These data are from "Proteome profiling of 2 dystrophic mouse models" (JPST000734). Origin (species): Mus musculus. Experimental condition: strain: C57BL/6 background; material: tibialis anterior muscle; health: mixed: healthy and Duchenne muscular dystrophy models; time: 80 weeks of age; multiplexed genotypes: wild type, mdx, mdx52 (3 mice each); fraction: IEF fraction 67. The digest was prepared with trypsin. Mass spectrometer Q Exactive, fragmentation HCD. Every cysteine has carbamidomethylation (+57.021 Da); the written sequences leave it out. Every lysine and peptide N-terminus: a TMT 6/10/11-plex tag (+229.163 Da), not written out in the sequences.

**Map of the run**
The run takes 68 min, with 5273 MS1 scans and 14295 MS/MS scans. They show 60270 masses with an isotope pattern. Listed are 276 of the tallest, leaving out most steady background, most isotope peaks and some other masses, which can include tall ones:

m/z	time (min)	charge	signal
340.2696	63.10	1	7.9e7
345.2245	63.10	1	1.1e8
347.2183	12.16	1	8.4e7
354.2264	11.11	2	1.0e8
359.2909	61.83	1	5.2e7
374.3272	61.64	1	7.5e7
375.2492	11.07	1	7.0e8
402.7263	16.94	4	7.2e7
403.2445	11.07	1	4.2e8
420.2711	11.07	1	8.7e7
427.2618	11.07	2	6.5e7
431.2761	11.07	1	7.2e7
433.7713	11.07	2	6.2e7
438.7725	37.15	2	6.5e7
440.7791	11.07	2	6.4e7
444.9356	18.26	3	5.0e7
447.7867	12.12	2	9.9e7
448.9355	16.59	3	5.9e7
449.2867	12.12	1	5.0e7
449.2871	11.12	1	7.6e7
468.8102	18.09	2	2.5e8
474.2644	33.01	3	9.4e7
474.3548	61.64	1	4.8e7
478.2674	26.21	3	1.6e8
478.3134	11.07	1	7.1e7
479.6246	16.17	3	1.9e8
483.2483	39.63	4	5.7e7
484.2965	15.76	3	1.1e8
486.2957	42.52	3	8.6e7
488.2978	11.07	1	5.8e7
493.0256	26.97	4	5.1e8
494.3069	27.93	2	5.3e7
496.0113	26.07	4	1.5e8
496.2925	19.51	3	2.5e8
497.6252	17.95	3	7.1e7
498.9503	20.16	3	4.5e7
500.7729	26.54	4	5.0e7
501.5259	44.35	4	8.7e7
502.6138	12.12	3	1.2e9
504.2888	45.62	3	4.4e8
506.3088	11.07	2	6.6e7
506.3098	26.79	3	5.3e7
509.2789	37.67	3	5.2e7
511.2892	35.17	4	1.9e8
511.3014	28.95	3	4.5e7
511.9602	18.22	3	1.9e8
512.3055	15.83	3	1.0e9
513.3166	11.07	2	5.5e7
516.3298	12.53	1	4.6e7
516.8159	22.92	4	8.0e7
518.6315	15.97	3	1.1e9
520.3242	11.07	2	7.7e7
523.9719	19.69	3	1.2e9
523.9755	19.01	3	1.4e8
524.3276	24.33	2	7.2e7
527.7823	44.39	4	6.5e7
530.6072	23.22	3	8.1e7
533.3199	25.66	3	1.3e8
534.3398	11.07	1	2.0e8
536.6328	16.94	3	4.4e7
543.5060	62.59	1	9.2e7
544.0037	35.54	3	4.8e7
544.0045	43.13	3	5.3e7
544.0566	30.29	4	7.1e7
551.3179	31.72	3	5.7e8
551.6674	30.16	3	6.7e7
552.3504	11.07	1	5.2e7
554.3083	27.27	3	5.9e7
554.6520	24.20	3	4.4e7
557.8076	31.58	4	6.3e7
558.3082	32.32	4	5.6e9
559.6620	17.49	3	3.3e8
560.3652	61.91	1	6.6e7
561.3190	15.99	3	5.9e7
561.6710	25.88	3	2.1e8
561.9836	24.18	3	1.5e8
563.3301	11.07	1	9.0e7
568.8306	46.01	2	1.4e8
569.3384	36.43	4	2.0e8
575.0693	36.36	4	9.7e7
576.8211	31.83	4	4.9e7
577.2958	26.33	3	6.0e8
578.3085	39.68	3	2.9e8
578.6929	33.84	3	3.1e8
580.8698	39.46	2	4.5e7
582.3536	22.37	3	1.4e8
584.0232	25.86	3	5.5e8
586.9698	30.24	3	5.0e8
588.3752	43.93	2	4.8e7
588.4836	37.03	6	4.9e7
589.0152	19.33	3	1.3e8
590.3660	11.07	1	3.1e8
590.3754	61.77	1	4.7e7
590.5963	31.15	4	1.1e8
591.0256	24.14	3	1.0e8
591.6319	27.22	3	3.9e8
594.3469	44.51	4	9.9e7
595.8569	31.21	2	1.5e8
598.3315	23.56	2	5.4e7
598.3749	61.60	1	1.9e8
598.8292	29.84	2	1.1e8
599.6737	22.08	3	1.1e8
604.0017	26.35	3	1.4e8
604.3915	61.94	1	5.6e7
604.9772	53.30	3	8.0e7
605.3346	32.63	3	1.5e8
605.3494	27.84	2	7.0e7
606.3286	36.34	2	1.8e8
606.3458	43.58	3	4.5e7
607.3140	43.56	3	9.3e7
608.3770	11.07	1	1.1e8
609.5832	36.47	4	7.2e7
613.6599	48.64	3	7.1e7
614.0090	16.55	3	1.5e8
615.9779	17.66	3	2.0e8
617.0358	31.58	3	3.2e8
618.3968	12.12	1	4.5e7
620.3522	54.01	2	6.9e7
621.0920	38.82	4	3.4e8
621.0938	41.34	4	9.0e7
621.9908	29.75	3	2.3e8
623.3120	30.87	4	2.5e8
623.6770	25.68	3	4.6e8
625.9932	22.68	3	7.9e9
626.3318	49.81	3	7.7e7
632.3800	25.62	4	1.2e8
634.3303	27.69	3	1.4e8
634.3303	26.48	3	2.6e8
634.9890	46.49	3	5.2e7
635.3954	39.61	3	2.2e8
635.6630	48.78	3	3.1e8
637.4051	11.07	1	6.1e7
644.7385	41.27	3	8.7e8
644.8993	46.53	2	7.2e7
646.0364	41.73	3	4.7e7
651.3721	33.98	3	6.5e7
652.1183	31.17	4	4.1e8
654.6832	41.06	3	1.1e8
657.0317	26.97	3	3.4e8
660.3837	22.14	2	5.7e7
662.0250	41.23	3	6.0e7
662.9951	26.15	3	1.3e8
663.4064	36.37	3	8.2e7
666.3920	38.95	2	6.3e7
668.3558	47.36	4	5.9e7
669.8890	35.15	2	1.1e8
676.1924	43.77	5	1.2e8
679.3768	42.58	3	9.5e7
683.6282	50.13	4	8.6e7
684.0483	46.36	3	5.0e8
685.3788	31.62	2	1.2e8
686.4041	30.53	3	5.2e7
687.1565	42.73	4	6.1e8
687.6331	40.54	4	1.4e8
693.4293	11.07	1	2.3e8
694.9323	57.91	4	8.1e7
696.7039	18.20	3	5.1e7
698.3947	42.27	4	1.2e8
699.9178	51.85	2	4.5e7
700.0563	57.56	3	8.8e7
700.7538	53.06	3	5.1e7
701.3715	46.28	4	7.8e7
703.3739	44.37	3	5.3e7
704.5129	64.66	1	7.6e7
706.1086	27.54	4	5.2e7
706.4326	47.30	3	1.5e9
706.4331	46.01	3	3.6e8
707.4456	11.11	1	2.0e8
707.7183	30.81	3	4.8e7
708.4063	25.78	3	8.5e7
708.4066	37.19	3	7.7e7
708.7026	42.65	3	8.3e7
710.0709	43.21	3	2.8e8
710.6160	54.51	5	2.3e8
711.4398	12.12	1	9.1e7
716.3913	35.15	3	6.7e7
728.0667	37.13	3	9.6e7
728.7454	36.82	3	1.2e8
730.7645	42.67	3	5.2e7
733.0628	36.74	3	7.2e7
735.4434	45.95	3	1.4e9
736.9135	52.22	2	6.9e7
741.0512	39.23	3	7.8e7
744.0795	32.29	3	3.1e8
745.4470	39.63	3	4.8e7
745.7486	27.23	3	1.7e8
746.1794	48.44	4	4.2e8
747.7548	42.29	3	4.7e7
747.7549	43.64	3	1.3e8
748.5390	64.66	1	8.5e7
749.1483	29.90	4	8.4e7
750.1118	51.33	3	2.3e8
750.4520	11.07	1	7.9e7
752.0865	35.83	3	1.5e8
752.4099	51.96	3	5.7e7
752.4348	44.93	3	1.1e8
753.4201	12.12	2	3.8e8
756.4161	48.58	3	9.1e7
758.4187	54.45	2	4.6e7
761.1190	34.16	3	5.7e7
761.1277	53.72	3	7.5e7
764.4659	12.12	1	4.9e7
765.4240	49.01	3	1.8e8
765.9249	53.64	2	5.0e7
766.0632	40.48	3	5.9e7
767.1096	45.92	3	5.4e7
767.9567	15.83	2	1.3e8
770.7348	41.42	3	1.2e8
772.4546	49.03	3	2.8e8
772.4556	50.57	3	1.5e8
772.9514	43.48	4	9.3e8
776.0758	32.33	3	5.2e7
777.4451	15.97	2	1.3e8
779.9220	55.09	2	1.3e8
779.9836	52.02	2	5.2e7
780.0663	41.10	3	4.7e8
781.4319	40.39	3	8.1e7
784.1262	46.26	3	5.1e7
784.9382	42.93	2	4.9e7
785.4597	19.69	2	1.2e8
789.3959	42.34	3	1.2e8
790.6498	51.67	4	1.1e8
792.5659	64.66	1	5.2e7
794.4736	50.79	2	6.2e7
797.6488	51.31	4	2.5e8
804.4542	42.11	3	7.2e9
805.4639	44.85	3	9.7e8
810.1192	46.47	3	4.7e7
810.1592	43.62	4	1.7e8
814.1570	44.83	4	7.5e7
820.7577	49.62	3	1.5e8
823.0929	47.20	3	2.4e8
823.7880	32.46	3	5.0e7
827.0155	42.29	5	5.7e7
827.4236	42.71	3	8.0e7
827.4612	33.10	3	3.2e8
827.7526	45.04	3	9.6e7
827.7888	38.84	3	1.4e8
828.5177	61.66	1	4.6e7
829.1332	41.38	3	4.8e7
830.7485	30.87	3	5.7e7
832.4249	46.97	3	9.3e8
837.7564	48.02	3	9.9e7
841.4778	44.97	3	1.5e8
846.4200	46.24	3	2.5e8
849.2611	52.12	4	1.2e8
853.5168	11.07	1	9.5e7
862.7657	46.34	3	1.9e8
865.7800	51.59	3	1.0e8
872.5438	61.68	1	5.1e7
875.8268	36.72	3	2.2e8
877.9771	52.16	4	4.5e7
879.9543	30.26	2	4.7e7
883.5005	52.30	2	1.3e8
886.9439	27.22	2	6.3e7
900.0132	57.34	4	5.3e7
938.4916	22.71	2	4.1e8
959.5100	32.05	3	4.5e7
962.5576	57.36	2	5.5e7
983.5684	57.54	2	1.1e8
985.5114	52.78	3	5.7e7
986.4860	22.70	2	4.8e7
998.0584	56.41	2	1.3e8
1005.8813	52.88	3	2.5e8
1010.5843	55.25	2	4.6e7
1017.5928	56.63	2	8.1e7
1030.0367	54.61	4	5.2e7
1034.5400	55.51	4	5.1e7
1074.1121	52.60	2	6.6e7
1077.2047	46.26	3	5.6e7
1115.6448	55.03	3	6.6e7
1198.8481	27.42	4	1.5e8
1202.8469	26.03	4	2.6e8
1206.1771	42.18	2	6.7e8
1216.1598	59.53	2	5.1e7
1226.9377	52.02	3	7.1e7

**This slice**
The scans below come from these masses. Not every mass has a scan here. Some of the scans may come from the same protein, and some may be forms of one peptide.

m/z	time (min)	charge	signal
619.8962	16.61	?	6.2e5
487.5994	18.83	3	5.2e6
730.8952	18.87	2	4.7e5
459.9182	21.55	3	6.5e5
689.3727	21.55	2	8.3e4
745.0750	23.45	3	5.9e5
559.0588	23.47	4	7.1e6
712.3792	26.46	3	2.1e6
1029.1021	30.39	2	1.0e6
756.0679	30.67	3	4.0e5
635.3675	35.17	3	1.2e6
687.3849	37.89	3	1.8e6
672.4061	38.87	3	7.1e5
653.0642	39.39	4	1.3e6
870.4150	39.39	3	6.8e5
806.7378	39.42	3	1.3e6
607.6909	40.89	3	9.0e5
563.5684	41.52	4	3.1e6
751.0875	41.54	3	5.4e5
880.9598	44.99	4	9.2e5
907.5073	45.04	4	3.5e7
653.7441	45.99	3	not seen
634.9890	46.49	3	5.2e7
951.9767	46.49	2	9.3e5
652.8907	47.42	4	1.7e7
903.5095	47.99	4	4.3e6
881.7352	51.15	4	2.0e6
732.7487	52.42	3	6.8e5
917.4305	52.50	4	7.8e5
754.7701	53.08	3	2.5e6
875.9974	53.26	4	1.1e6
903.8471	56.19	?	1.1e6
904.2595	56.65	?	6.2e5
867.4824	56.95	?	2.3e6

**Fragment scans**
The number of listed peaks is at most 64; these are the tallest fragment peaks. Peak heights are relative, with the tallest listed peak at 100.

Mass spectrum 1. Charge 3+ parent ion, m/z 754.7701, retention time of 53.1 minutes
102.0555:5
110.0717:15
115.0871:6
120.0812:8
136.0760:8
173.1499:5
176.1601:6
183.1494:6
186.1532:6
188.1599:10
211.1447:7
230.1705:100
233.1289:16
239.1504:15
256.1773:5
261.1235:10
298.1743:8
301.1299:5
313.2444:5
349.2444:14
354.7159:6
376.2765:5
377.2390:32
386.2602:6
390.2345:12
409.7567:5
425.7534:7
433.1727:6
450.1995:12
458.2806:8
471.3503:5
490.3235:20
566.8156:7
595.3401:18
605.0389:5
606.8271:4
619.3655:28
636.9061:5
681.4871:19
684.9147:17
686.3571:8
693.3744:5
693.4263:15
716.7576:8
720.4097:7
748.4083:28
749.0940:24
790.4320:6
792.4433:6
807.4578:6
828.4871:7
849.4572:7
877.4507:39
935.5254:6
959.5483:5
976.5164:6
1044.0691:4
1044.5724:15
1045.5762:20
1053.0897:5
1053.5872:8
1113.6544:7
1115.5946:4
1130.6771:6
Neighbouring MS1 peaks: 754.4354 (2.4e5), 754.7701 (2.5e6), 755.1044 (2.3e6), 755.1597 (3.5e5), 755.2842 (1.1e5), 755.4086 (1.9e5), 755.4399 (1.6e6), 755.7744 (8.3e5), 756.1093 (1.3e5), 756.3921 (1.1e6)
Fragment matches:
102.06: immonium E
120.08: immonium F
136.08: immonium Y
183.15: PL-CO internal
211.14: PL internal
230.17: cleaved tag
233.13: PY-CO internal
256.18: VR internal
261.12: PY internal
349.24: a1
377.24: b1
433.17: y4-NH3
450.20: y4
471.35: LK internal
490.32: b2
566.82: b7++
606.83: b8-NH3++
619.37: b3
681.49: PLLK internal
684.91: y10-NH3++
693.43: y10++
720.41: a4
748.41: b4
749.09: precursor-NH3+++
790.43: y5-NH3
807.46: y5
849.46: a5
877.45: b5
976.52: b6
1113.65: y8-NH3
1115.59: b7-NH3
1130.68: y8
Sequences that fit:
#1 FLEEEVRPLLKPYGN, 0.99
Protein: Adenylosuccinate lyase (Adsl, P54822)

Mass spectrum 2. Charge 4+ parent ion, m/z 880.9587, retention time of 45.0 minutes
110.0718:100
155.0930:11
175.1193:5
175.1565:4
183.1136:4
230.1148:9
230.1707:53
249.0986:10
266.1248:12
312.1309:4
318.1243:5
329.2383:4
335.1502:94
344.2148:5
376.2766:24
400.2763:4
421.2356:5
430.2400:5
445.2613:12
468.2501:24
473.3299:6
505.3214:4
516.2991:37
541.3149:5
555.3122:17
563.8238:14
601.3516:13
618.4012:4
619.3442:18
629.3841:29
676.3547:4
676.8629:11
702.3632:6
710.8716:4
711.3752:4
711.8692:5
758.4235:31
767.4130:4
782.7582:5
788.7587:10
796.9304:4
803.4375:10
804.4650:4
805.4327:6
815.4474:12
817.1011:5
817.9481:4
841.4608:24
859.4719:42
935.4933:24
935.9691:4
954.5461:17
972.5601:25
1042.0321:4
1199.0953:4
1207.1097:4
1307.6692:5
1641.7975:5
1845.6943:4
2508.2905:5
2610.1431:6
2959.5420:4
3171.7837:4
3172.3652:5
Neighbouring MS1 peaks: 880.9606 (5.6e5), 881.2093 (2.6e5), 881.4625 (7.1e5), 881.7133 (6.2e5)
Fragment matches:
110.07: immonium H
175.12: y1
230.11: TQ internal
230.17: cleaved tag
266.12: HQ internal
318.12: y2-NH3
335.15: y2
344.21: b1
445.26: b2
468.25: y5++
516.30: b3
555.31: b8++
601.35: DKQ internal
619.34: b9++
629.38: b4
676.35: b10++
710.87: b11-H2O++
711.38: b11-NH3++
758.42: b5
767.41: b12-H2O++
817.95: b13-H2O++
841.46: b6-H2O
859.47: b6
935.49: y5
954.55: b7-H2O
972.56: b7
1042.03: y15++
1641.80: y11
Sequences that fit:
#1 NTALETLHQNSITQVSIYEVDKQDCR, 0.99
Protein: Actin-related protein 2/3 complex subunit 1A (Arpc1a, Q9R0Q6)

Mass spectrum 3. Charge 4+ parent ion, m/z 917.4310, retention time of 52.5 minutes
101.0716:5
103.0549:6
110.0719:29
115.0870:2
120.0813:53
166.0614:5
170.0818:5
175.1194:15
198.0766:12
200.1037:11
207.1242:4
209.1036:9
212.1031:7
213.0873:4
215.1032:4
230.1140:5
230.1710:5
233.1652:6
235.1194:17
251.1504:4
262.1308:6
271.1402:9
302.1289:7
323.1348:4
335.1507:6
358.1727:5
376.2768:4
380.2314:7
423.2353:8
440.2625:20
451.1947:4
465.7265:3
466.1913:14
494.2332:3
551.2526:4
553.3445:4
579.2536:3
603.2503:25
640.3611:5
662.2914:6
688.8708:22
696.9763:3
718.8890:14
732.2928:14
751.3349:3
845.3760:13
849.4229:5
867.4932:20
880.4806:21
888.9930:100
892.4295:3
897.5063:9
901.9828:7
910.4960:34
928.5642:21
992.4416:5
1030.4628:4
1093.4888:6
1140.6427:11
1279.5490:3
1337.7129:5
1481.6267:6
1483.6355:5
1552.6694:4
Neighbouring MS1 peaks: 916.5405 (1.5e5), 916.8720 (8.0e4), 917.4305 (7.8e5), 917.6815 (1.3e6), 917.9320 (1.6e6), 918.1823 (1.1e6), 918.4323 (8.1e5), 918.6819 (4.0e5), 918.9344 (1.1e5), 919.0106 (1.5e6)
Fragment matches: no assignments
Sequences that fit: unassigned

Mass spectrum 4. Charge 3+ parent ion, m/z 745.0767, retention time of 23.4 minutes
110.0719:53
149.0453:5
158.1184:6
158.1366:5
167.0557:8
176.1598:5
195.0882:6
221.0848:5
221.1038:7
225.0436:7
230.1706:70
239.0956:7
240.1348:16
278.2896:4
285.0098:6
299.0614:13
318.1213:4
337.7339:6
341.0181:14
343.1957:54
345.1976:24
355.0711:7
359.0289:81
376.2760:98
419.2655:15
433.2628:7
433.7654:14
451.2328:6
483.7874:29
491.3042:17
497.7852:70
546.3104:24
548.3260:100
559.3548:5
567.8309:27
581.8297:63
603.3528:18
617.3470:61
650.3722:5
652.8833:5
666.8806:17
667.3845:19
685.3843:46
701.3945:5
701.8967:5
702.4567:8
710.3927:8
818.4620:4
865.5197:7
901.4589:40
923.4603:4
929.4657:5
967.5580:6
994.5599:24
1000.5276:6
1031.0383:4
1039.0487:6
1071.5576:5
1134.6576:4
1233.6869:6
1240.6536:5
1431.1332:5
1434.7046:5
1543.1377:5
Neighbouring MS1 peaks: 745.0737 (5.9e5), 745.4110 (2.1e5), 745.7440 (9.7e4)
Fragment matches:
110.07: immonium H
195.09: HG internal
230.17: cleaved tag
240.13: PAA internal
343.20: y4++
345.20: b1
376.28: y1
433.26: b3++
451.23: y6++
491.30: y2
497.79: b4++
546.31: b5++
548.33: y3
581.83: b6++
617.35: b7++
650.37: KYE internal
666.88: b8++
667.38: b8++ M+1
685.38: y4
701.39: b9-H2O++
701.90: b9-H2O++ M+1
702.46: b2
710.39: b9++
865.52: b3
901.46: y6
929.47: b13++
994.56: b4
1000.53: y7
1071.56: y8
1233.69: b7
Sequences that fit:
#1 DKYEPAAVSEHGDK, 0.99
Protein: Sodium/potassium-transporting ATPase subunit alpha-1 (Atp1a1, Q8VDN2)

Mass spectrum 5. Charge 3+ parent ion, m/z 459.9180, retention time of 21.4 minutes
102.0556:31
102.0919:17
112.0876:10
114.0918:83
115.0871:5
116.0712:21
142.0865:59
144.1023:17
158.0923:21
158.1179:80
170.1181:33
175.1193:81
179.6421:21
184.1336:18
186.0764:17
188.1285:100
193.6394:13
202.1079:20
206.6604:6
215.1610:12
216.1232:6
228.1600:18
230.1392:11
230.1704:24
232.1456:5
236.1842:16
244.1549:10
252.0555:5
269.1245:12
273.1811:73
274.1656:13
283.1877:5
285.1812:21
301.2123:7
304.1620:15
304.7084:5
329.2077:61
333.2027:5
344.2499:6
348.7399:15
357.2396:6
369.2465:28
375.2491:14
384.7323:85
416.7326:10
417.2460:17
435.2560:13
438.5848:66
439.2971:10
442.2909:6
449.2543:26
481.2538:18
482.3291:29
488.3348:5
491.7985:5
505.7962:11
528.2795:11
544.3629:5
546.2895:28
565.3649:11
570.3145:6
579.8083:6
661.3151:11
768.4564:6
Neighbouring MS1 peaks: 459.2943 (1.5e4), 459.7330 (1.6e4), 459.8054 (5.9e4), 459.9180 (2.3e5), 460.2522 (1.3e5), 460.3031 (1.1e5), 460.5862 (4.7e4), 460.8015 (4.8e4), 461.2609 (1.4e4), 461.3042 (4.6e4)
Fragment matches:
102.06: immonium E
112.09: immonium R-NH3
158.09: y1-NH3
175.12: y1
193.64: b1++
230.17: cleaved tag
304.16: y2
416.73: b5++
417.25: y3
438.58: precursor-CH4SO+++
481.25: b6++
482.33: b2-NH3
528.28: y4-H2O
546.29: y4
661.32: y5
768.46: b5-CH4SO
Sequences that fit:
#1 RLM[Oxidation]ADELER, 0.99
Protein: Protein diaphanous homolog 1 (Diaph1, Q5DTQ4)

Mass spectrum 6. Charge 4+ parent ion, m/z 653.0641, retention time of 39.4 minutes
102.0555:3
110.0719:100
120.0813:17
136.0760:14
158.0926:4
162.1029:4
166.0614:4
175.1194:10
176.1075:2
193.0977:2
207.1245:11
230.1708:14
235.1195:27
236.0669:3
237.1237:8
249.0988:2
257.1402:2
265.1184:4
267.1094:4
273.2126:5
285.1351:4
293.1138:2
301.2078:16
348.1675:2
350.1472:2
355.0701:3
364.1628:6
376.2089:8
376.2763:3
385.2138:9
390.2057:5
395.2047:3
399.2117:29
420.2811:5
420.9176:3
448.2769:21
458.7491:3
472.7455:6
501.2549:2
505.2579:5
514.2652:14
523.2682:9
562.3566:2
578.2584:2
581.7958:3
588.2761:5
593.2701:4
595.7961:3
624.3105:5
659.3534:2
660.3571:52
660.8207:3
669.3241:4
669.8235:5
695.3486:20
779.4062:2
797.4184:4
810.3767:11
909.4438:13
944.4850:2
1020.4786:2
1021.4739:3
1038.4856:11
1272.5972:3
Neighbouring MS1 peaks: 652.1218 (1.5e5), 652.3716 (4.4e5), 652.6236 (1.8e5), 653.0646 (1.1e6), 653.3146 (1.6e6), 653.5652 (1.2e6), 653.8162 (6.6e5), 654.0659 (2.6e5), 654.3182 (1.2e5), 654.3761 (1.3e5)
Fragment matches:
102.06: immonium E
110.07: immonium H
120.08: immonium F
136.08: immonium Y
158.09: y1-NH3
175.12: y1
207.12: PH-CO internal
230.17: cleaved tag
235.12: PH internal
237.12: TY-CO internal
249.10: HE-H2O internal
257.14: HF-CO internal
265.12: TY internal
267.11: HE internal
273.21: a1
285.14: HF internal
293.11: YE internal
301.21: b1
350.15: PDH internal
364.16: EPH internal
390.21: b5-H2O++
395.20: y3
399.21: b5++
420.28: a2
448.28: b2
472.75: b6++
514.27: b7-H2O++
523.27: y4
578.26: PHEVD internal
588.28: y10++
595.80: b8-H2O++
624.31: y5
660.36: b4
669.32: b9++
669.82: b9++ M+1
695.35: y6
779.41: b5-H2O
797.42: b5
810.38: y7
909.44: y8
944.49: b6
1020.48: y9-H2O
1021.47: y9-H2O M+1
1038.49: y9
1272.60: y11
Sequences that fit:
#1 AFPDHFTYEPHEVDATQGYR, 0.99
Protein: Glycogen [starch] synthase, muscle (Gys1, Q9Z1E4)

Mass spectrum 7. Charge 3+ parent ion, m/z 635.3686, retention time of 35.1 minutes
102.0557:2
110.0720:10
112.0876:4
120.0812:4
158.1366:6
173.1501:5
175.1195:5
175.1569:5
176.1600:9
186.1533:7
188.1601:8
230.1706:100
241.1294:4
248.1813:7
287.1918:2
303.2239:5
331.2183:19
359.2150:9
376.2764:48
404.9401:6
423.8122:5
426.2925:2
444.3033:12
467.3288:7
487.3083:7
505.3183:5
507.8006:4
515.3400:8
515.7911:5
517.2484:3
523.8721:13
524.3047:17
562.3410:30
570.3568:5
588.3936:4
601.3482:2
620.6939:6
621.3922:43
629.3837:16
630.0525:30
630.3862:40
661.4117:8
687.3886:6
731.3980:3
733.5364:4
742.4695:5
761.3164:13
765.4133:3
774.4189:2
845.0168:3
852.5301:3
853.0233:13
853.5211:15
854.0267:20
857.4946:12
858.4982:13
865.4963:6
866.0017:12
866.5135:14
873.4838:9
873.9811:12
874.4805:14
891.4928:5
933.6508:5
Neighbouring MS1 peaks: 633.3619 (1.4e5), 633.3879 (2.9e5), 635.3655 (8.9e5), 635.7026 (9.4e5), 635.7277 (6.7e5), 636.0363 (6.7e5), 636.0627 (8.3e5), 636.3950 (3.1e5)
Fragment matches:
102.06: immonium E
112.09: immonium R-NH3
230.17: cleaved tag
303.22: a1
331.22: b1
376.28: y1
426.29: b2-H2O
444.30: b2
487.31: y2-H2O
505.32: y2
515.34: b3
515.79: y7-NH3++
524.30: y7++
562.34: y3
629.38: b4
661.41: y4
742.47: b5
857.49: b6
873.48: y6-H2O
874.48: y6-NH3
891.49: y6
Sequences that fit:
#1 TLANLDRETVGEK, 0.99
Protein: Protein SERAC1 (Serac1, Q3U213)

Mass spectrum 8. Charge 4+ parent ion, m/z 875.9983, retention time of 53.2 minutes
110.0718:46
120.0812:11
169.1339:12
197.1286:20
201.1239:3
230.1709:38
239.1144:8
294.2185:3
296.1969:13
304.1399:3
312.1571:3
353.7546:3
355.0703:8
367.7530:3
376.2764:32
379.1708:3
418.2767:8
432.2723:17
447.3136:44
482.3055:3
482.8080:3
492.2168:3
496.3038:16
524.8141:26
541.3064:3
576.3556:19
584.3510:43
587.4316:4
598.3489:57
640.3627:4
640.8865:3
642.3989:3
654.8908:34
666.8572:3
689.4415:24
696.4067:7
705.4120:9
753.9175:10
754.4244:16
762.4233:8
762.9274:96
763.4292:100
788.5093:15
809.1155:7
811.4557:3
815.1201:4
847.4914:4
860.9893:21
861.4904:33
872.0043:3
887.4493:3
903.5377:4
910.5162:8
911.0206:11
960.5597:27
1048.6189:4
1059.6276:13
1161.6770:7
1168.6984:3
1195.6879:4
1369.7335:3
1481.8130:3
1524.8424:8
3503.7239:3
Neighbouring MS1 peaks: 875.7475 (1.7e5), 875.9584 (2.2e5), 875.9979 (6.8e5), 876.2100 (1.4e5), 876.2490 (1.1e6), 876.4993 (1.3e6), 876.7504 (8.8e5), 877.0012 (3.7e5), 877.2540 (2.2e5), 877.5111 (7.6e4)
Fragment matches:
110.07: immonium H
120.08: immonium F
169.13: PV-CO internal
197.13: PV internal
201.12: LS internal
230.17: cleaved tag
239.11: HT internal
294.22: b1++
296.20: PVV internal
312.16: DPV internal
367.75: b2++
376.28: y1
432.27: b3++
447.31: y2
496.30: b4++
524.81: b5++
576.36: y3
587.43: b1
598.35: b6++
640.36: y10-H2O++
654.89: b7++
689.44: y4
696.41: b8-H2O++
705.41: b8++
753.92: b9-H2O++
754.42: b9-H2O++ M+1
762.93: b9++
763.43: b9++ M+1
788.51: y5
811.46: b10++
860.99: b11++
861.49: b11++ M+1
903.54: y6
910.52: b12++
911.02: b12++ M+1
960.56: y7
1048.62: b5
1059.63: y8
1195.69: b6
1481.81: y12
1524.84: b9
Sequences that fit:
#1 KFEQGFITDPVVLSPSHTVGDVLEAK, 0.99
Protein: Inosine-5'-monophosphate dehydrogenase 1 (Impdh1, P50096)

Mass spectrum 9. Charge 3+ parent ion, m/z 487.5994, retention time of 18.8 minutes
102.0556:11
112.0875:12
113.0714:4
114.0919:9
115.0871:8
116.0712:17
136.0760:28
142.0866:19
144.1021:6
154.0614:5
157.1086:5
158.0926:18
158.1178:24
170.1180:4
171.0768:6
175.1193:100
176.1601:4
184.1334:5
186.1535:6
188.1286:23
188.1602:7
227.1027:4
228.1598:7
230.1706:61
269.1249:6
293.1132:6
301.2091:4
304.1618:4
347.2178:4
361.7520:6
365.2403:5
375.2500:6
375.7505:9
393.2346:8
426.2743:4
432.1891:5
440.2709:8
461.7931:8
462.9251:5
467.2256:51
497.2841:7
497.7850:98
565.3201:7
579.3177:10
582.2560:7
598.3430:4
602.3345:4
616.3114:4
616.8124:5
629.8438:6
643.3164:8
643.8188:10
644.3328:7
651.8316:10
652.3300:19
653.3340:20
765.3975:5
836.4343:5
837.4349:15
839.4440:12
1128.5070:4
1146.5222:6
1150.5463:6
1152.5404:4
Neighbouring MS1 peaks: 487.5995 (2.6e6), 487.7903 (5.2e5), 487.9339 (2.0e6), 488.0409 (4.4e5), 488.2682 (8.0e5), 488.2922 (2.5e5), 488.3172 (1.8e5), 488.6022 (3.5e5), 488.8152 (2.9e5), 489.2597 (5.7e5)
Fragment matches:
102.06: immonium E
112.09: immonium R-NH3
136.08: immonium Y
157.11: y1-H2O
158.09: y1-NH3
175.12: y1
230.17: cleaved tag
293.11: YE internal
304.16: y2
365.24: a1
375.75: b2++
393.23: b1
440.27: b3++
467.23: y3
497.79: b4++
579.32: b5++
582.26: y4
602.33: KED internal
765.40: KEDY internal
Sequences that fit:
#1 YKEDYER, 0.99
Protein: Nebulin-related-anchoring protein (Nrap, Q80XB4)

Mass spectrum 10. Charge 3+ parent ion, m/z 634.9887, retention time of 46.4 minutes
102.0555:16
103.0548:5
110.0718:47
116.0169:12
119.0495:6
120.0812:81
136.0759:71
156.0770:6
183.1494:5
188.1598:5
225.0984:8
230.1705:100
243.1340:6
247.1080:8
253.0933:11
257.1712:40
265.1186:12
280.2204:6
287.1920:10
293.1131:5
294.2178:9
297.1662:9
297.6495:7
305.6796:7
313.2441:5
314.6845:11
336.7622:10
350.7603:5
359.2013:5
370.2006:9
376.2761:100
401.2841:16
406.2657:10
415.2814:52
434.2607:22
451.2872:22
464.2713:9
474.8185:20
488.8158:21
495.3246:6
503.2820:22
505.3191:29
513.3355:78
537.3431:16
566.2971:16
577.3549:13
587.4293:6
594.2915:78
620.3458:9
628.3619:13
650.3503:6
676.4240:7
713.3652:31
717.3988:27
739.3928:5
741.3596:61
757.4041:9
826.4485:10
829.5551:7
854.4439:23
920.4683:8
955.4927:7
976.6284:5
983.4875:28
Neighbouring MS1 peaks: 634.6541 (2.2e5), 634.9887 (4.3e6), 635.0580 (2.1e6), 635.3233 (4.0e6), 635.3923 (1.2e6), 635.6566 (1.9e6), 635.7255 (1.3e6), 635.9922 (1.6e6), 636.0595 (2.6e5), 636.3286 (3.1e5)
Fragment matches:
102.06: immonium E
110.07: immonium H
120.08: immonium F
136.08: immonium Y
225.10: DH-CO internal
230.17: cleaved tag
243.13: LE internal
253.09: DH internal
257.17: y2++
265.12: EY-CO internal
287.19: b1
293.11: EY internal
305.68: y3-H2O++
314.68: y3++
370.20: y4-H2O++
376.28: y1
406.27: a2
434.26: b2
495.32: y2-H2O
513.34: y2
566.30: a3
594.29: b3
628.36: y3
713.37: a4
739.39: y4-H2O
741.36: b4
757.40: y4
826.45: a5
854.44: b5
920.47: y5
955.49: a6
983.49: b6
Sequences that fit:
#1 GFCFLEYEDHK, 0.99
Protein: Heterogeneous nuclear ribonucleoprotein Q (Syncrip, Q7TMK9)

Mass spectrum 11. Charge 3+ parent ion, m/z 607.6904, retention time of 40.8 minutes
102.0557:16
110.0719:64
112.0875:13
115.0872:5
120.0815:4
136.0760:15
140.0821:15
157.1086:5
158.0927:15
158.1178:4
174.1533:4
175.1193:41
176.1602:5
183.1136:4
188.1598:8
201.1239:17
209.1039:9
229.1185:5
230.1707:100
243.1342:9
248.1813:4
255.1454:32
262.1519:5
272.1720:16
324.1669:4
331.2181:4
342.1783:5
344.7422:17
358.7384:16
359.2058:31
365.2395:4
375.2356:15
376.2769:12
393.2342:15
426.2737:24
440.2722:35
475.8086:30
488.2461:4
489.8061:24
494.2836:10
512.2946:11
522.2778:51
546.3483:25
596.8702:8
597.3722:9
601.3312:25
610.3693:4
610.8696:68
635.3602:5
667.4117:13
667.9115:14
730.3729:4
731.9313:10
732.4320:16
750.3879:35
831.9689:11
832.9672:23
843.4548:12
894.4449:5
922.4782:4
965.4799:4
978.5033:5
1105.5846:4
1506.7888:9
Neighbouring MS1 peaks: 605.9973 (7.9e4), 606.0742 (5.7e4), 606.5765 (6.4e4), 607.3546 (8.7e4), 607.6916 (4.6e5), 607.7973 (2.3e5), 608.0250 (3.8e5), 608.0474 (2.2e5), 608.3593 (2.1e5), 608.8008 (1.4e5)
Fragment matches:
102.06: immonium E
112.09: immonium R-NH3
136.08: immonium Y
157.11: y1-H2O
158.09: y1-NH3
175.12: y1
230.17: cleaved tag
255.15: y2-NH3
272.17: y2
331.22: a1
342.18: y3-NH3
358.74: b2++
440.27: b3++
488.25: y4
489.81: b4++
546.35: b5++
601.33: y5
610.87: b6++
667.41: b7++
667.91: b7++ M+1
730.37: y6
731.93: b8++
732.43: b8++ M+1
843.45: y7
1105.58: y9
Sequences that fit:
#1 EKYVLELQ[Deamidated]SPR, 0.99
Protein: Isoform 2 of PDZ and LIM domain protein 7 (Pdlim7, Q3TJD7-2)

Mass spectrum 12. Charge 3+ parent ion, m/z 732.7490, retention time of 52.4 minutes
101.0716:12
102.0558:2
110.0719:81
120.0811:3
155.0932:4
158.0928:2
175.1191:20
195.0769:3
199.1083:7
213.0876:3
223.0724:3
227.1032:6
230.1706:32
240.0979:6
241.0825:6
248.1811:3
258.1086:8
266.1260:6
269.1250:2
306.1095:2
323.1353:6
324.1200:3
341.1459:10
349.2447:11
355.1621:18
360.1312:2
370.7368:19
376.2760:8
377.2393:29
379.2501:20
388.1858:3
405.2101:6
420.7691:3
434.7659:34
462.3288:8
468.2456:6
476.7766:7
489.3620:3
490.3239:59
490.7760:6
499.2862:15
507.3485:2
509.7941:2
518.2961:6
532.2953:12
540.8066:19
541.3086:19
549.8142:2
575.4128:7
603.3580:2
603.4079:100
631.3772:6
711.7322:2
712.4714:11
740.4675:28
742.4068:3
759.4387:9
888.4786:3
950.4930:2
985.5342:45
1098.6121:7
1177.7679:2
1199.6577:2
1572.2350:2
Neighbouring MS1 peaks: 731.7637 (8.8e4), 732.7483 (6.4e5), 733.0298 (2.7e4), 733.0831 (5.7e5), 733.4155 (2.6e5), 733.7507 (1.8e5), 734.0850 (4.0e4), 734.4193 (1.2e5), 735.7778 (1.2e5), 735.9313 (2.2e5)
Fragment matches:
101.07: immonium Q
102.06: immonium E
110.07: immonium H
120.08: immonium F
158.09: y1-NH3
175.12: y1
199.11: PE-CO internal
227.10: PE internal
230.17: cleaved tag
240.10: QE-H2O internal
258.11: QE internal
266.13: HQ internal
349.24: a1
355.16: PEQ internal
370.74: b4++
377.24: b1
388.19: y3-NH3
405.21: y3
434.77: b5++
462.33: a2
468.25: LPEQ internal
490.32: b2
490.78: b6-NH3++
499.29: b6++
518.30: y4
540.81: b7-H2O++
541.31: b7-H2O++ M+1
549.81: b7++
575.41: a3
603.41: b3
631.38: y5
712.47: a4
740.47: b4
742.41: y6-NH3
759.44: y6
888.48: y7
985.53: y8
1098.61: b7
1199.66: y10
Sequences that fit:
#1 FLLHQETLPEQLLTER, 0.99
Protein: Nuclear pore complex protein Nup133 (Nup133, Q8R0G9)

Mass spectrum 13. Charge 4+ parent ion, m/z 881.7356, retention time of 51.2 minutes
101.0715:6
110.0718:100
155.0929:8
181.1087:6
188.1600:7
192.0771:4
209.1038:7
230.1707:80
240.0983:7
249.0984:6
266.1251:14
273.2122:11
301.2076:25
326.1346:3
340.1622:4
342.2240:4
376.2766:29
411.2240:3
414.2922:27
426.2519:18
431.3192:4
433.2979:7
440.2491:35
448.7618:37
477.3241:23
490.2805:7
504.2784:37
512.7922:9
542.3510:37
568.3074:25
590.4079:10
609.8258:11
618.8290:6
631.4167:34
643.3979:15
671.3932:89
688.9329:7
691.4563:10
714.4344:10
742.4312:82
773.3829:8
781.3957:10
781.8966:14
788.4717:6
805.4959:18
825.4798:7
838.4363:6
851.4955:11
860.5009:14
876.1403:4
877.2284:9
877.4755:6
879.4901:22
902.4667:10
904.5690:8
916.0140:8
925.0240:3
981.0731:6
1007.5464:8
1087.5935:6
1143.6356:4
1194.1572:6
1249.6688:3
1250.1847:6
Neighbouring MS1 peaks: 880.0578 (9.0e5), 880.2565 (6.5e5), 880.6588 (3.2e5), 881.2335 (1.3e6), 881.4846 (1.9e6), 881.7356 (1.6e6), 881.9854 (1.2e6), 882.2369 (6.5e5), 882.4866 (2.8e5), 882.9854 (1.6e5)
Fragment matches: no assignments
Sequences that fit: no confident match

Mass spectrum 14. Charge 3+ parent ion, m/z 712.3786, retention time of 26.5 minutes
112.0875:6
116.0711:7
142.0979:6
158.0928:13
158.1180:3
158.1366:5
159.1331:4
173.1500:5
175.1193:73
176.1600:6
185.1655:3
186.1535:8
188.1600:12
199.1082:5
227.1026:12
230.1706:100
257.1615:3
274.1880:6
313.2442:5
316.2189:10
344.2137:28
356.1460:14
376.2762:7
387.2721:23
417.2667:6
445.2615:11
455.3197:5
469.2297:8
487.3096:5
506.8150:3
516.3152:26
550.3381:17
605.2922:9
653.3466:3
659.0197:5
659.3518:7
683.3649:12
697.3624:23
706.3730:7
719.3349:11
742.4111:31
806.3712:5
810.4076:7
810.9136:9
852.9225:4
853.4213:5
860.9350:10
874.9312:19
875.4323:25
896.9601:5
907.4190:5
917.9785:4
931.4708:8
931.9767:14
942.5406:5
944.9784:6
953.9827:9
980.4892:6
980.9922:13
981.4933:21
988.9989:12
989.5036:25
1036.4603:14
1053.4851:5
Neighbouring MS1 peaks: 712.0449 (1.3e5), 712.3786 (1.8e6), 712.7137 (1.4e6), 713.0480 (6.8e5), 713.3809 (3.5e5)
Fragment matches:
112.09: immonium R-NH3
158.09: y1-NH3
175.12: y1
199.11: PE-CO internal
227.10: PE internal
230.17: cleaved tag
257.16: y2-NH3
274.19: y2
316.22: a1
344.21: b1
356.15: PEE internal
387.27: y3
417.27: a2
445.26: b2
455.32: KP internal
469.23: PEEL internal
487.31: EK internal
516.32: y4
550.34: y7++
605.29: b3
697.36: b8++
706.37: precursor-H2O+++
719.33: b4
742.41: y6
806.37: b5
810.41: b10++
810.91: b10++ M+1
874.93: b11++
875.43: b11++ M+1
907.42: b6
931.47: b12++
931.98: b12++ M+1
1036.46: b7
Sequences that fit:
#1 NTCNSTEKPEELVR, 0.99
Protein: CapZ-interacting protein (Rcsd1, Q3UZA1)

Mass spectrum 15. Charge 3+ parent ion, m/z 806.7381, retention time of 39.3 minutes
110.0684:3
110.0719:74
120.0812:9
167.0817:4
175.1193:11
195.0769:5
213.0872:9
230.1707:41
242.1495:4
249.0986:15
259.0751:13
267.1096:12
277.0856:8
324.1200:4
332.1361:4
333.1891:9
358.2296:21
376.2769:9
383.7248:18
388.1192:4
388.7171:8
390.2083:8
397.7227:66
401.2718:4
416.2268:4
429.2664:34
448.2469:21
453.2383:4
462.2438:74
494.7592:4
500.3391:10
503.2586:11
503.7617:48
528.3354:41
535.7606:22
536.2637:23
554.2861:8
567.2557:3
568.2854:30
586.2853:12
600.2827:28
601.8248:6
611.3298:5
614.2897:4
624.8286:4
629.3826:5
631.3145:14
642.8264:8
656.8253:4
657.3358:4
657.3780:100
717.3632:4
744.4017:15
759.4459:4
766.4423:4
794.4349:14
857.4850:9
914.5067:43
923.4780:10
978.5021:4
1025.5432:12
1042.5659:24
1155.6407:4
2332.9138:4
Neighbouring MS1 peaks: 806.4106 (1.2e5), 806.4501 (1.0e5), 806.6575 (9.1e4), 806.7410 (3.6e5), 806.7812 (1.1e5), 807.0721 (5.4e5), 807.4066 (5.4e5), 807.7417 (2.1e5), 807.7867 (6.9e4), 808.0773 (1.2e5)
Fragment matches:
110.07: immonium H
175.12: y1
230.17: cleaved tag
242.15: IQ internal
249.10: EH-H2O internal
259.08: EM[Oxidation]-H2O internal
267.11: EH internal
277.09: EM[Oxidation] internal
333.19: y3
358.23: b1
388.72: b5-H2O++
397.72: b5++
401.27: a2
416.23: y4-CH4SO
429.27: b2
453.24: b6-H2O++
462.24: b6++
500.34: a3
503.26: y5-CH4SO
528.34: b3
535.76: b7++
536.26: b7++ M+1
567.26: y5
600.28: b8++
629.38: a4
631.31: y6-CH4SO
656.83: b9++
657.38: b4
744.40: y7-CH4SO
766.44: a5
794.43: b5
857.49: y8-CH4SO
914.51: y9-CH4SO
923.48: b6
978.50: y9
1042.57: y10-CH4SO
Sequences that fit:
#1 QAVEHEM[Oxidation]EIQGLLQSM[Oxidation]GTR, 0.99
Protein: Myomegalin (Pde4dip, Q80YT7)

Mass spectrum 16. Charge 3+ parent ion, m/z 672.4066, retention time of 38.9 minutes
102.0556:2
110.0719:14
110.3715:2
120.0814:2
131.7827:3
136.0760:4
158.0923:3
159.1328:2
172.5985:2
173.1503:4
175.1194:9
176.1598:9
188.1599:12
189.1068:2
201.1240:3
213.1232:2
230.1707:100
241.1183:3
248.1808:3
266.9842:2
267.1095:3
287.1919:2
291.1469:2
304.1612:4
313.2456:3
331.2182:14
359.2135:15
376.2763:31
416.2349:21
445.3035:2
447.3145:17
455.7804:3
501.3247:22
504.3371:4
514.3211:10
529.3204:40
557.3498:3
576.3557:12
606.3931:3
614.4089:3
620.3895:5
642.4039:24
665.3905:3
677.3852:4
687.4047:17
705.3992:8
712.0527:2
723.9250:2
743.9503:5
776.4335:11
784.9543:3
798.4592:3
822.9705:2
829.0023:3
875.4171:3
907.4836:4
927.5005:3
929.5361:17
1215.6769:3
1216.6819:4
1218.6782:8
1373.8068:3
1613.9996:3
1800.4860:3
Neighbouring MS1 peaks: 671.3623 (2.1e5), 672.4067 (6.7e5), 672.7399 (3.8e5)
Fragment matches:
102.06: immonium E
213.12: PE[Methyl]-CO internal
230.17: cleaved tag
241.12: PE[Methyl] internal
331.22: a1
359.21: b1
376.28: y1
416.23: b2
447.31: y2
501.32: a3
529.32: b3
576.36: y3
614.41: a4
620.39: b7++
642.40: b4
687.40: y8++
705.40: y4
743.95: y9++
776.43: y5
784.95: b10++
798.46: PE[Methyl]KAE internal
829.00: y11++
927.50: PE[Methyl]KAEE internal
1373.81: y8
Sequences that fit:
#1 EGILPE[Methyl]KAEEAK, 0.90
Protein: Alpha-endosulfine (Ensa, P60840)

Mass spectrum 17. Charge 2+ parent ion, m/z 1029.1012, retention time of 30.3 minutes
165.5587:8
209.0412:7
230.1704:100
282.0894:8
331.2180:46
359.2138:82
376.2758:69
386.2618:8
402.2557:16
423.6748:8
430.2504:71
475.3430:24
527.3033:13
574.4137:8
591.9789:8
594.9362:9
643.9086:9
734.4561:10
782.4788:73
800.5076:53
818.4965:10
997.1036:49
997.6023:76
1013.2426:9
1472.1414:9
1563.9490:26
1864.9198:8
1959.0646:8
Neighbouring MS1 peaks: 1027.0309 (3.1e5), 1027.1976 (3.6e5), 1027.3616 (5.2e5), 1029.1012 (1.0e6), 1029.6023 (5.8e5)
Fragment matches:
230.17: cleaved tag
331.22: a1
359.21: b1
376.28: y1
402.26: a2
430.25: b2
475.34: y2
527.30: b3
574.41: y3
643.91: y7++
800.51: y5
997.10: precursor-CH4SO++
997.60: precursor-CH4SO++ M+1
1563.95: y10-CH4SO
Sequences that fit:
#1 EAPPM[Oxidation]EKPEVVK, 0.99
Protein: Small ribosomal subunit protein uS19 (Rps15, P62843)

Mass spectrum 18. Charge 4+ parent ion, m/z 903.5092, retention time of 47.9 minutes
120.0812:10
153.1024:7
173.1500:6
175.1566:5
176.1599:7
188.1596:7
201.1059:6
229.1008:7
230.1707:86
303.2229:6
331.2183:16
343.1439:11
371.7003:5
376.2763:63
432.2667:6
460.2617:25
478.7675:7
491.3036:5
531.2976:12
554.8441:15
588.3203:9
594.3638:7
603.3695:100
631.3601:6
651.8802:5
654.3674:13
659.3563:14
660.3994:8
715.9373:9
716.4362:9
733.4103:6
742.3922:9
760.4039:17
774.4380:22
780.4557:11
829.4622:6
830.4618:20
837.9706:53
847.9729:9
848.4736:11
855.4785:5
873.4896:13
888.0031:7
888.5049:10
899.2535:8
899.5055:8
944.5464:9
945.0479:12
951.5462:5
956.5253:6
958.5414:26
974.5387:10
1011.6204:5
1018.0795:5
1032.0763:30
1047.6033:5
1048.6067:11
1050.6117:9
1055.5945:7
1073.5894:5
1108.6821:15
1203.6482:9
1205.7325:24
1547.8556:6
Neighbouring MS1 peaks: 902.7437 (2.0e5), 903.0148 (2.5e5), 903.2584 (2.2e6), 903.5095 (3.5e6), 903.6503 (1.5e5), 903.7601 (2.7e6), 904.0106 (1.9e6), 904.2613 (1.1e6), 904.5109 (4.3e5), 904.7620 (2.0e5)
Fragment matches:
120.08: immonium F
201.11: PM-CO internal
229.10: PM internal
230.17: cleaved tag
303.22: a1
331.22: b1
343.14: PMN internal
376.28: y1
432.27: a2
460.26: b2
491.30: y2
531.30: b3
554.84: y5++
588.32: b4
594.36: y6-H2O++
603.37: y6++
631.36: a5
651.88: y7-NH3++
654.37: y3
659.36: b5
715.94: b10++
716.44: b10++ M+1
733.41: PKYD internal
742.39: b6-H2O
760.40: b6
774.44: y9++
780.46: b11++
829.46: b12-NH3++
830.46: PPKYD internal
837.97: b12++
847.97: y10++
848.47: y10++ M+1
855.48: b7-H2O
873.49: b7
956.53: b8-H2O
958.54: b14++
974.54: b8
1011.62: y4
1032.08: b15++
1055.59: b9-H2O
1108.68: y5
1205.73: y6
1547.86: y9
Sequences that fit:
#1 TEAGATLTVKEDQIFPMNPPKYDK isolated at M+1, 0.99
Protein: Myosin-2 (Myh2, G3UW82)

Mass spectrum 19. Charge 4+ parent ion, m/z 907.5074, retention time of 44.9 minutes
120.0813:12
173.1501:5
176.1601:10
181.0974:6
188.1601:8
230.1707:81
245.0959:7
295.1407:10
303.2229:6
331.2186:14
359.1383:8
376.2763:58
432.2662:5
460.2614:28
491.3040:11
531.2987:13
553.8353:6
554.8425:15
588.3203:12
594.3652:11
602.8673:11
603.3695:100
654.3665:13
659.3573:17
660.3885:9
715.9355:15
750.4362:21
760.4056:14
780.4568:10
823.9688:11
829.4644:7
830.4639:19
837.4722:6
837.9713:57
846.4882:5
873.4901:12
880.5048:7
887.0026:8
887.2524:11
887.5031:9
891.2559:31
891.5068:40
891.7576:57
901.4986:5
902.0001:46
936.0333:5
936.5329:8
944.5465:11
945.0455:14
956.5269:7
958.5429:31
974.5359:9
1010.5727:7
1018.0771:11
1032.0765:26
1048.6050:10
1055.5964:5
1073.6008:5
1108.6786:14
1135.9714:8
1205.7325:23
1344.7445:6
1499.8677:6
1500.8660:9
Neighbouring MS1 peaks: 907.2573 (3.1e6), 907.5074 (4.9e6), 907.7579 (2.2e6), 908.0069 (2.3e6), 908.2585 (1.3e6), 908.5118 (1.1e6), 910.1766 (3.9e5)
Fragment matches:
120.08: immonium F
230.17: cleaved tag
245.10: PM[Oxidation] internal
303.22: a1
331.22: b1
359.14: PM[Oxidation]N internal
376.28: y1
432.27: a2
460.26: b2
491.30: y2
531.30: b3
554.84: y5++
588.32: b4
594.37: y6-H2O++
603.37: y6++
654.37: y3
659.36: b5
660.39: y7++
715.94: b10++
760.41: b6
780.46: b11++
829.46: b12-NH3++
830.46: PPKYD internal
837.97: b12++
873.49: b7
891.26: precursor-CH4SO++++
891.51: precursor-CH4SO++++ M+1
891.76: precursor-CH4SO++++ M+2
902.00: b13++
956.53: b8-H2O
958.54: b14++
974.54: b8
1032.08: b15++
1055.60: b9-H2O
1073.60: b9
1108.68: y5
1205.73: y6
1499.87: y9-CH4SO
1500.87: y9-CH4SO M+1
Sequences that fit:
#1 TEAGATLTVKEDQIFPM[Oxidation]NPPKYDK isolated at M+1, 0.80
#2 TEAGATLTVKEDQIFP[Oxidation]MNPPKYDK isolated at M+1, 0.15
Protein: Myosin-2 (Myh2, G3UW82)

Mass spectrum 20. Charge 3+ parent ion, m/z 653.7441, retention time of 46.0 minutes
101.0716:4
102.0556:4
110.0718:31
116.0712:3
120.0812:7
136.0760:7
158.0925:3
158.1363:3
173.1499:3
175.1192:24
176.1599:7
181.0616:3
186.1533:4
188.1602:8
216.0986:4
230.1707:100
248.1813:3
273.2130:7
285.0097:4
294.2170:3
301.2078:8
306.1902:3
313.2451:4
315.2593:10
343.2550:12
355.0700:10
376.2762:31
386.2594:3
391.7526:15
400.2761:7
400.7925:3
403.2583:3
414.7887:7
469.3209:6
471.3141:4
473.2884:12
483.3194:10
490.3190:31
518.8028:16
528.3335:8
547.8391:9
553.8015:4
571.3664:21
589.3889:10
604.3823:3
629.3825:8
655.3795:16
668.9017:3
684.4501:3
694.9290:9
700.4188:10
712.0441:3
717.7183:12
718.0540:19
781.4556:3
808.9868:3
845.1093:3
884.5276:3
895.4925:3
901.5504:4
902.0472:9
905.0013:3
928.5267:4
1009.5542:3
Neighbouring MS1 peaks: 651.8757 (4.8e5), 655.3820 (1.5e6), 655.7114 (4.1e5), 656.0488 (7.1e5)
Fragment matches:
102.06: immonium E
230.17: cleaved tag
315.26: a1
343.26: b1
376.28: y1
571.37: b3
589.39: y3
629.38: y7-H2O++
684.45: b4
694.93: y8++
700.42: y4-H2O
808.99: y10++
884.53: b6
Sequences that fit:
#1 LLDIAEKENVK, 0.95
Protein: Replication factor C subunit 4 (Rfc4, Q99J62)

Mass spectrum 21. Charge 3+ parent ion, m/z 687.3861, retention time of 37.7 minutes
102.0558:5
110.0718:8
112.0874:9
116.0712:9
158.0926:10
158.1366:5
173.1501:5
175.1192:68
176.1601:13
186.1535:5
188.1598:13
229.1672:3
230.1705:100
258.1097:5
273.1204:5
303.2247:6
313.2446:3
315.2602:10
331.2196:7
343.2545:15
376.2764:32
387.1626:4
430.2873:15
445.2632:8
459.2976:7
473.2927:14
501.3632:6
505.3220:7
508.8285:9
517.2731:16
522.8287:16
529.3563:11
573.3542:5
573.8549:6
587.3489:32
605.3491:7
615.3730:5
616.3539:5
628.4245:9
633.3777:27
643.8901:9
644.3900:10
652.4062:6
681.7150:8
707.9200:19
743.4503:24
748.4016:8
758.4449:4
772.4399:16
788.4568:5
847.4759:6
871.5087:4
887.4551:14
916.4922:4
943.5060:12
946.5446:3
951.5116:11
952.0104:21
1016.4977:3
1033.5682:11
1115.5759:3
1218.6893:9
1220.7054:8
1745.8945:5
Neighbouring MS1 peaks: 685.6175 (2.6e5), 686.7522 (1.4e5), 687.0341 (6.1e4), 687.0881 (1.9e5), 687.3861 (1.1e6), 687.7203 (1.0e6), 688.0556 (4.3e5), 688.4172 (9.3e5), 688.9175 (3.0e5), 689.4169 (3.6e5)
Fragment matches:
102.06: immonium E
112.09: immonium R-NH3
158.09: y1-NH3
175.12: y1
230.17: cleaved tag
273.12: y2-NH3
303.22: a1
331.22: b1
387.16: y3-NH3
445.26: b2
473.29: b4++
517.27: y4
522.83: b5++
587.35: b6++
643.89: b7++
644.39: b7++ M+1
681.72: precursor-NH3+++
707.92: b8++
772.44: b9++
887.46: y7
943.51: b12++
1016.50: y8
1115.58: y9
Sequences that fit:
#1 TNE[Methyl]KVELQELNDR, 0.90
Protein: Desmin (Des, P31001) (or a close relative)

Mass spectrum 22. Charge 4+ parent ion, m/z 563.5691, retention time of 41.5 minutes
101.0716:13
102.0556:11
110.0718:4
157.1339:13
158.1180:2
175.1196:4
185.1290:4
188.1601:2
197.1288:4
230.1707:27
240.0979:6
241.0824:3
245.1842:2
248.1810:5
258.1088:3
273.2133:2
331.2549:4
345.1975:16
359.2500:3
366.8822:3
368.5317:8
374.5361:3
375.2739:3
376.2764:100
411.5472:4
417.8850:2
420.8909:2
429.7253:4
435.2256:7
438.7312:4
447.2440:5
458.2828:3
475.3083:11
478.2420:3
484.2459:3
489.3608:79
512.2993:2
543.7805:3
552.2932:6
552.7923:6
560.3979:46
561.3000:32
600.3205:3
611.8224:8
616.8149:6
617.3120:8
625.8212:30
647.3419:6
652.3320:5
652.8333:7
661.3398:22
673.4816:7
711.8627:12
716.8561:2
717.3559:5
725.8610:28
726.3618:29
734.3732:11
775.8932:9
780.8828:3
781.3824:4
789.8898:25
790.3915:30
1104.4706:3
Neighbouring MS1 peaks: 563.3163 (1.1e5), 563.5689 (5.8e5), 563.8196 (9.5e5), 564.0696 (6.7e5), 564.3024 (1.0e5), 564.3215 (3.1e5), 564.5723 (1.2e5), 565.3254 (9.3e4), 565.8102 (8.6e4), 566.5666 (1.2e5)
Fragment matches:
101.07: immonium Q
102.06: immonium E
157.13: LA-CO internal
185.13: LA internal
230.17: cleaved tag
240.10: EQ-H2O internal
245.18: y2++
258.11: EQ internal
345.20: b1
359.25: y1-NH3
376.28: y1
458.28: b2
489.36: y2
552.29: b7-H2O++
552.79: b7-NH3++
560.40: y3
561.30: b7++
616.81: b8-H2O++
617.31: b8-NH3++
625.82: b8++
652.33: b9-H2O++
652.83: b9-NH3++
661.34: b9++
673.48: y4
716.86: b10-H2O++
725.86: b10++
726.36: b10++ M+1
780.88: b11-H2O++
781.38: b11-NH3++
789.89: b11++
790.39: b11++ M+1
Sequences that fit:
#1 DLQLRLDEAEQLALK plus a potassium ion in place of a proton (+37.956 Da), site not determined, 0.90
Protein: Myosin-2 (Myh2, G3UW82)

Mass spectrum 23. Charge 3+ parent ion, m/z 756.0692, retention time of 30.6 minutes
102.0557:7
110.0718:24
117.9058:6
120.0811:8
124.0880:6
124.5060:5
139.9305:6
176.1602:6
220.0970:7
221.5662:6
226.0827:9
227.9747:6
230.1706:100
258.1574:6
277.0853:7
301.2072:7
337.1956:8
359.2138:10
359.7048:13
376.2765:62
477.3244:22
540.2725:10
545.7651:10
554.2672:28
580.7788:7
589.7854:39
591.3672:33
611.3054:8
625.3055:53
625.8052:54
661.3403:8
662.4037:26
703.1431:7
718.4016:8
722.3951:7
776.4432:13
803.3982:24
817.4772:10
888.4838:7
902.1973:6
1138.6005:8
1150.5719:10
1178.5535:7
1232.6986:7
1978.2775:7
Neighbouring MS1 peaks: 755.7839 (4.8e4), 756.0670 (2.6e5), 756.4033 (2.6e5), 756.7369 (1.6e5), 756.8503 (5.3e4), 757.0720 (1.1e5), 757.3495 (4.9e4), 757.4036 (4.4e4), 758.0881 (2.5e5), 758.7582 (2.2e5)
Fragment matches:
102.06: immonium E
230.17: cleaved tag
376.28: y1
477.32: y2
554.27: b7++
580.78: b8-H2O++
589.79: b8++
591.37: y3
625.31: b9++
625.81: b9++ M+1
662.40: y4
776.44: y5
1150.57: a8
1178.55: b8
Sequences that fit:
#1 GREEW[Trp->Kynurenin]ESAALQNANTK, 0.80
#2 something else, 0.20
Protein: E3 ubiquitin-protein ligase UBR4 (Ubr4, A2AN08), if the peptide is right

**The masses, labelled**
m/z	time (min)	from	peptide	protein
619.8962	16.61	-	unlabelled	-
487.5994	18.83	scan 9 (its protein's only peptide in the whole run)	YKEDYER	Nrap (rests on one peptide)
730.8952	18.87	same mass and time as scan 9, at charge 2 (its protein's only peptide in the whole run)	YKEDYER	Nrap (rests on one peptide)
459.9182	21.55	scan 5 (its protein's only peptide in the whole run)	RLM[Oxidation]ADELER	Diaph1 (rests on one peptide)
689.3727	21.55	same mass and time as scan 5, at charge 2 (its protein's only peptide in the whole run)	RLM[Oxidation]ADELER	Diaph1 (rests on one peptide)
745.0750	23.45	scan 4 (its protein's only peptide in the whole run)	DKYEPAAVSEHGDK	Atp1a1 (rests on one peptide)
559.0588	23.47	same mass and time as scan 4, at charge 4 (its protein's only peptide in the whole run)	DKYEPAAVSEHGDK	Atp1a1 (rests on one peptide)
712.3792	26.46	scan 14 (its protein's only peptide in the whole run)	NTCNSTEKPEELVR	Rcsd1 (rests on one peptide)
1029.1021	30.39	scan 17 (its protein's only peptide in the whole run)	EAPPM[Oxidation]EKPEVVK	Rps15 (rests on one peptide)
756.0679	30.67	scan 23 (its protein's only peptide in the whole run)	GREEW[Trp->Kynurenin]ESAALQNANTK (uncertain)	Ubr4, if the peptide is right (rests on one peptide)
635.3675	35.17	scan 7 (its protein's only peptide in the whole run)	TLANLDRETVGEK	Serac1 (rests on one peptide)
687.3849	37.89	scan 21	TNE[Methyl]KVELQELNDR	Des (or a close relative)
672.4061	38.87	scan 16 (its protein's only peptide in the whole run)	EGILPE[Methyl]KAEEAK	Ensa (rests on one peptide)
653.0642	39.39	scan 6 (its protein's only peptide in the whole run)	AFPDHFTYEPHEVDATQGYR	Gys1 (rests on one peptide)
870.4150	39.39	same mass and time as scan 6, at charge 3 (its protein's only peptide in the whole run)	AFPDHFTYEPHEVDATQGYR	Gys1 (rests on one peptide)
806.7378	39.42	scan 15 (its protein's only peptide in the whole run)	QAVEHEM[Oxidation]EIQGLLQSM[Oxidation]GTR	Pde4dip (rests on one peptide)
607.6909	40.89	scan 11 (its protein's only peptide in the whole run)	EKYVLELQ[Deamidated]SPR	Pdlim7 (rests on one peptide)
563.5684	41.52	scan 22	DLQLRLDEAEQLALK with a potassium ion in place of a proton (+37.956 Da); the site is not settled	Myh2
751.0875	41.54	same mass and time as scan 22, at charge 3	DLQLRLDEAEQLALK + a potassium ion in place of a proton (+37.956 Da) (site open)	Myh2
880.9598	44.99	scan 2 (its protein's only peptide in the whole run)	NTALETLHQNSITQVSIYEVDKQDCR	Arpc1a (rests on one peptide)
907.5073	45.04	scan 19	TEAGATLTVKEDQIFPM[Oxidation]NPPKYDK isolated at M+1 (site uncertain)	Myh2
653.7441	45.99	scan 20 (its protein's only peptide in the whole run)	LLDIAEKENVK	Rfc4 (rests on one peptide)
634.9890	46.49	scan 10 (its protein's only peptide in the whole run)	GFCFLEYEDHK	Syncrip (rests on one peptide)
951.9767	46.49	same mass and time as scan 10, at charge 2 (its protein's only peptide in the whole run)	GFCFLEYEDHK	Syncrip (rests on one peptide)
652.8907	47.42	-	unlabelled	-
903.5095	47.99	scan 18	TEAGATLTVKEDQIFPMNPPKYDK isolated at M+1	Myh2
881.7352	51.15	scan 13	unlabelled	-
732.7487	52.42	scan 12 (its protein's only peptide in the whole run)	FLLHQETLPEQLLTER	Nup133 (rests on one peptide)
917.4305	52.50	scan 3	unlabelled	-
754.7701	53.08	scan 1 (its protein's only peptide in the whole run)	FLEEEVRPLLKPYGN	Adsl (rests on one peptide)
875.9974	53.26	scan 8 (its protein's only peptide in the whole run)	KFEQGFITDPVVLSPSHTVGDVLEAK	Impdh1 (rests on one peptide)
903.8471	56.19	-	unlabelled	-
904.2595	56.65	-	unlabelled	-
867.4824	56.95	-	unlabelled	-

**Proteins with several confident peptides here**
- Scans 18, 19 and 22: 2 peptides of Myosin-2 (Myh2, G3UW82). These scans cover residues 64-87 and 1799-1813 of its 1942 residues.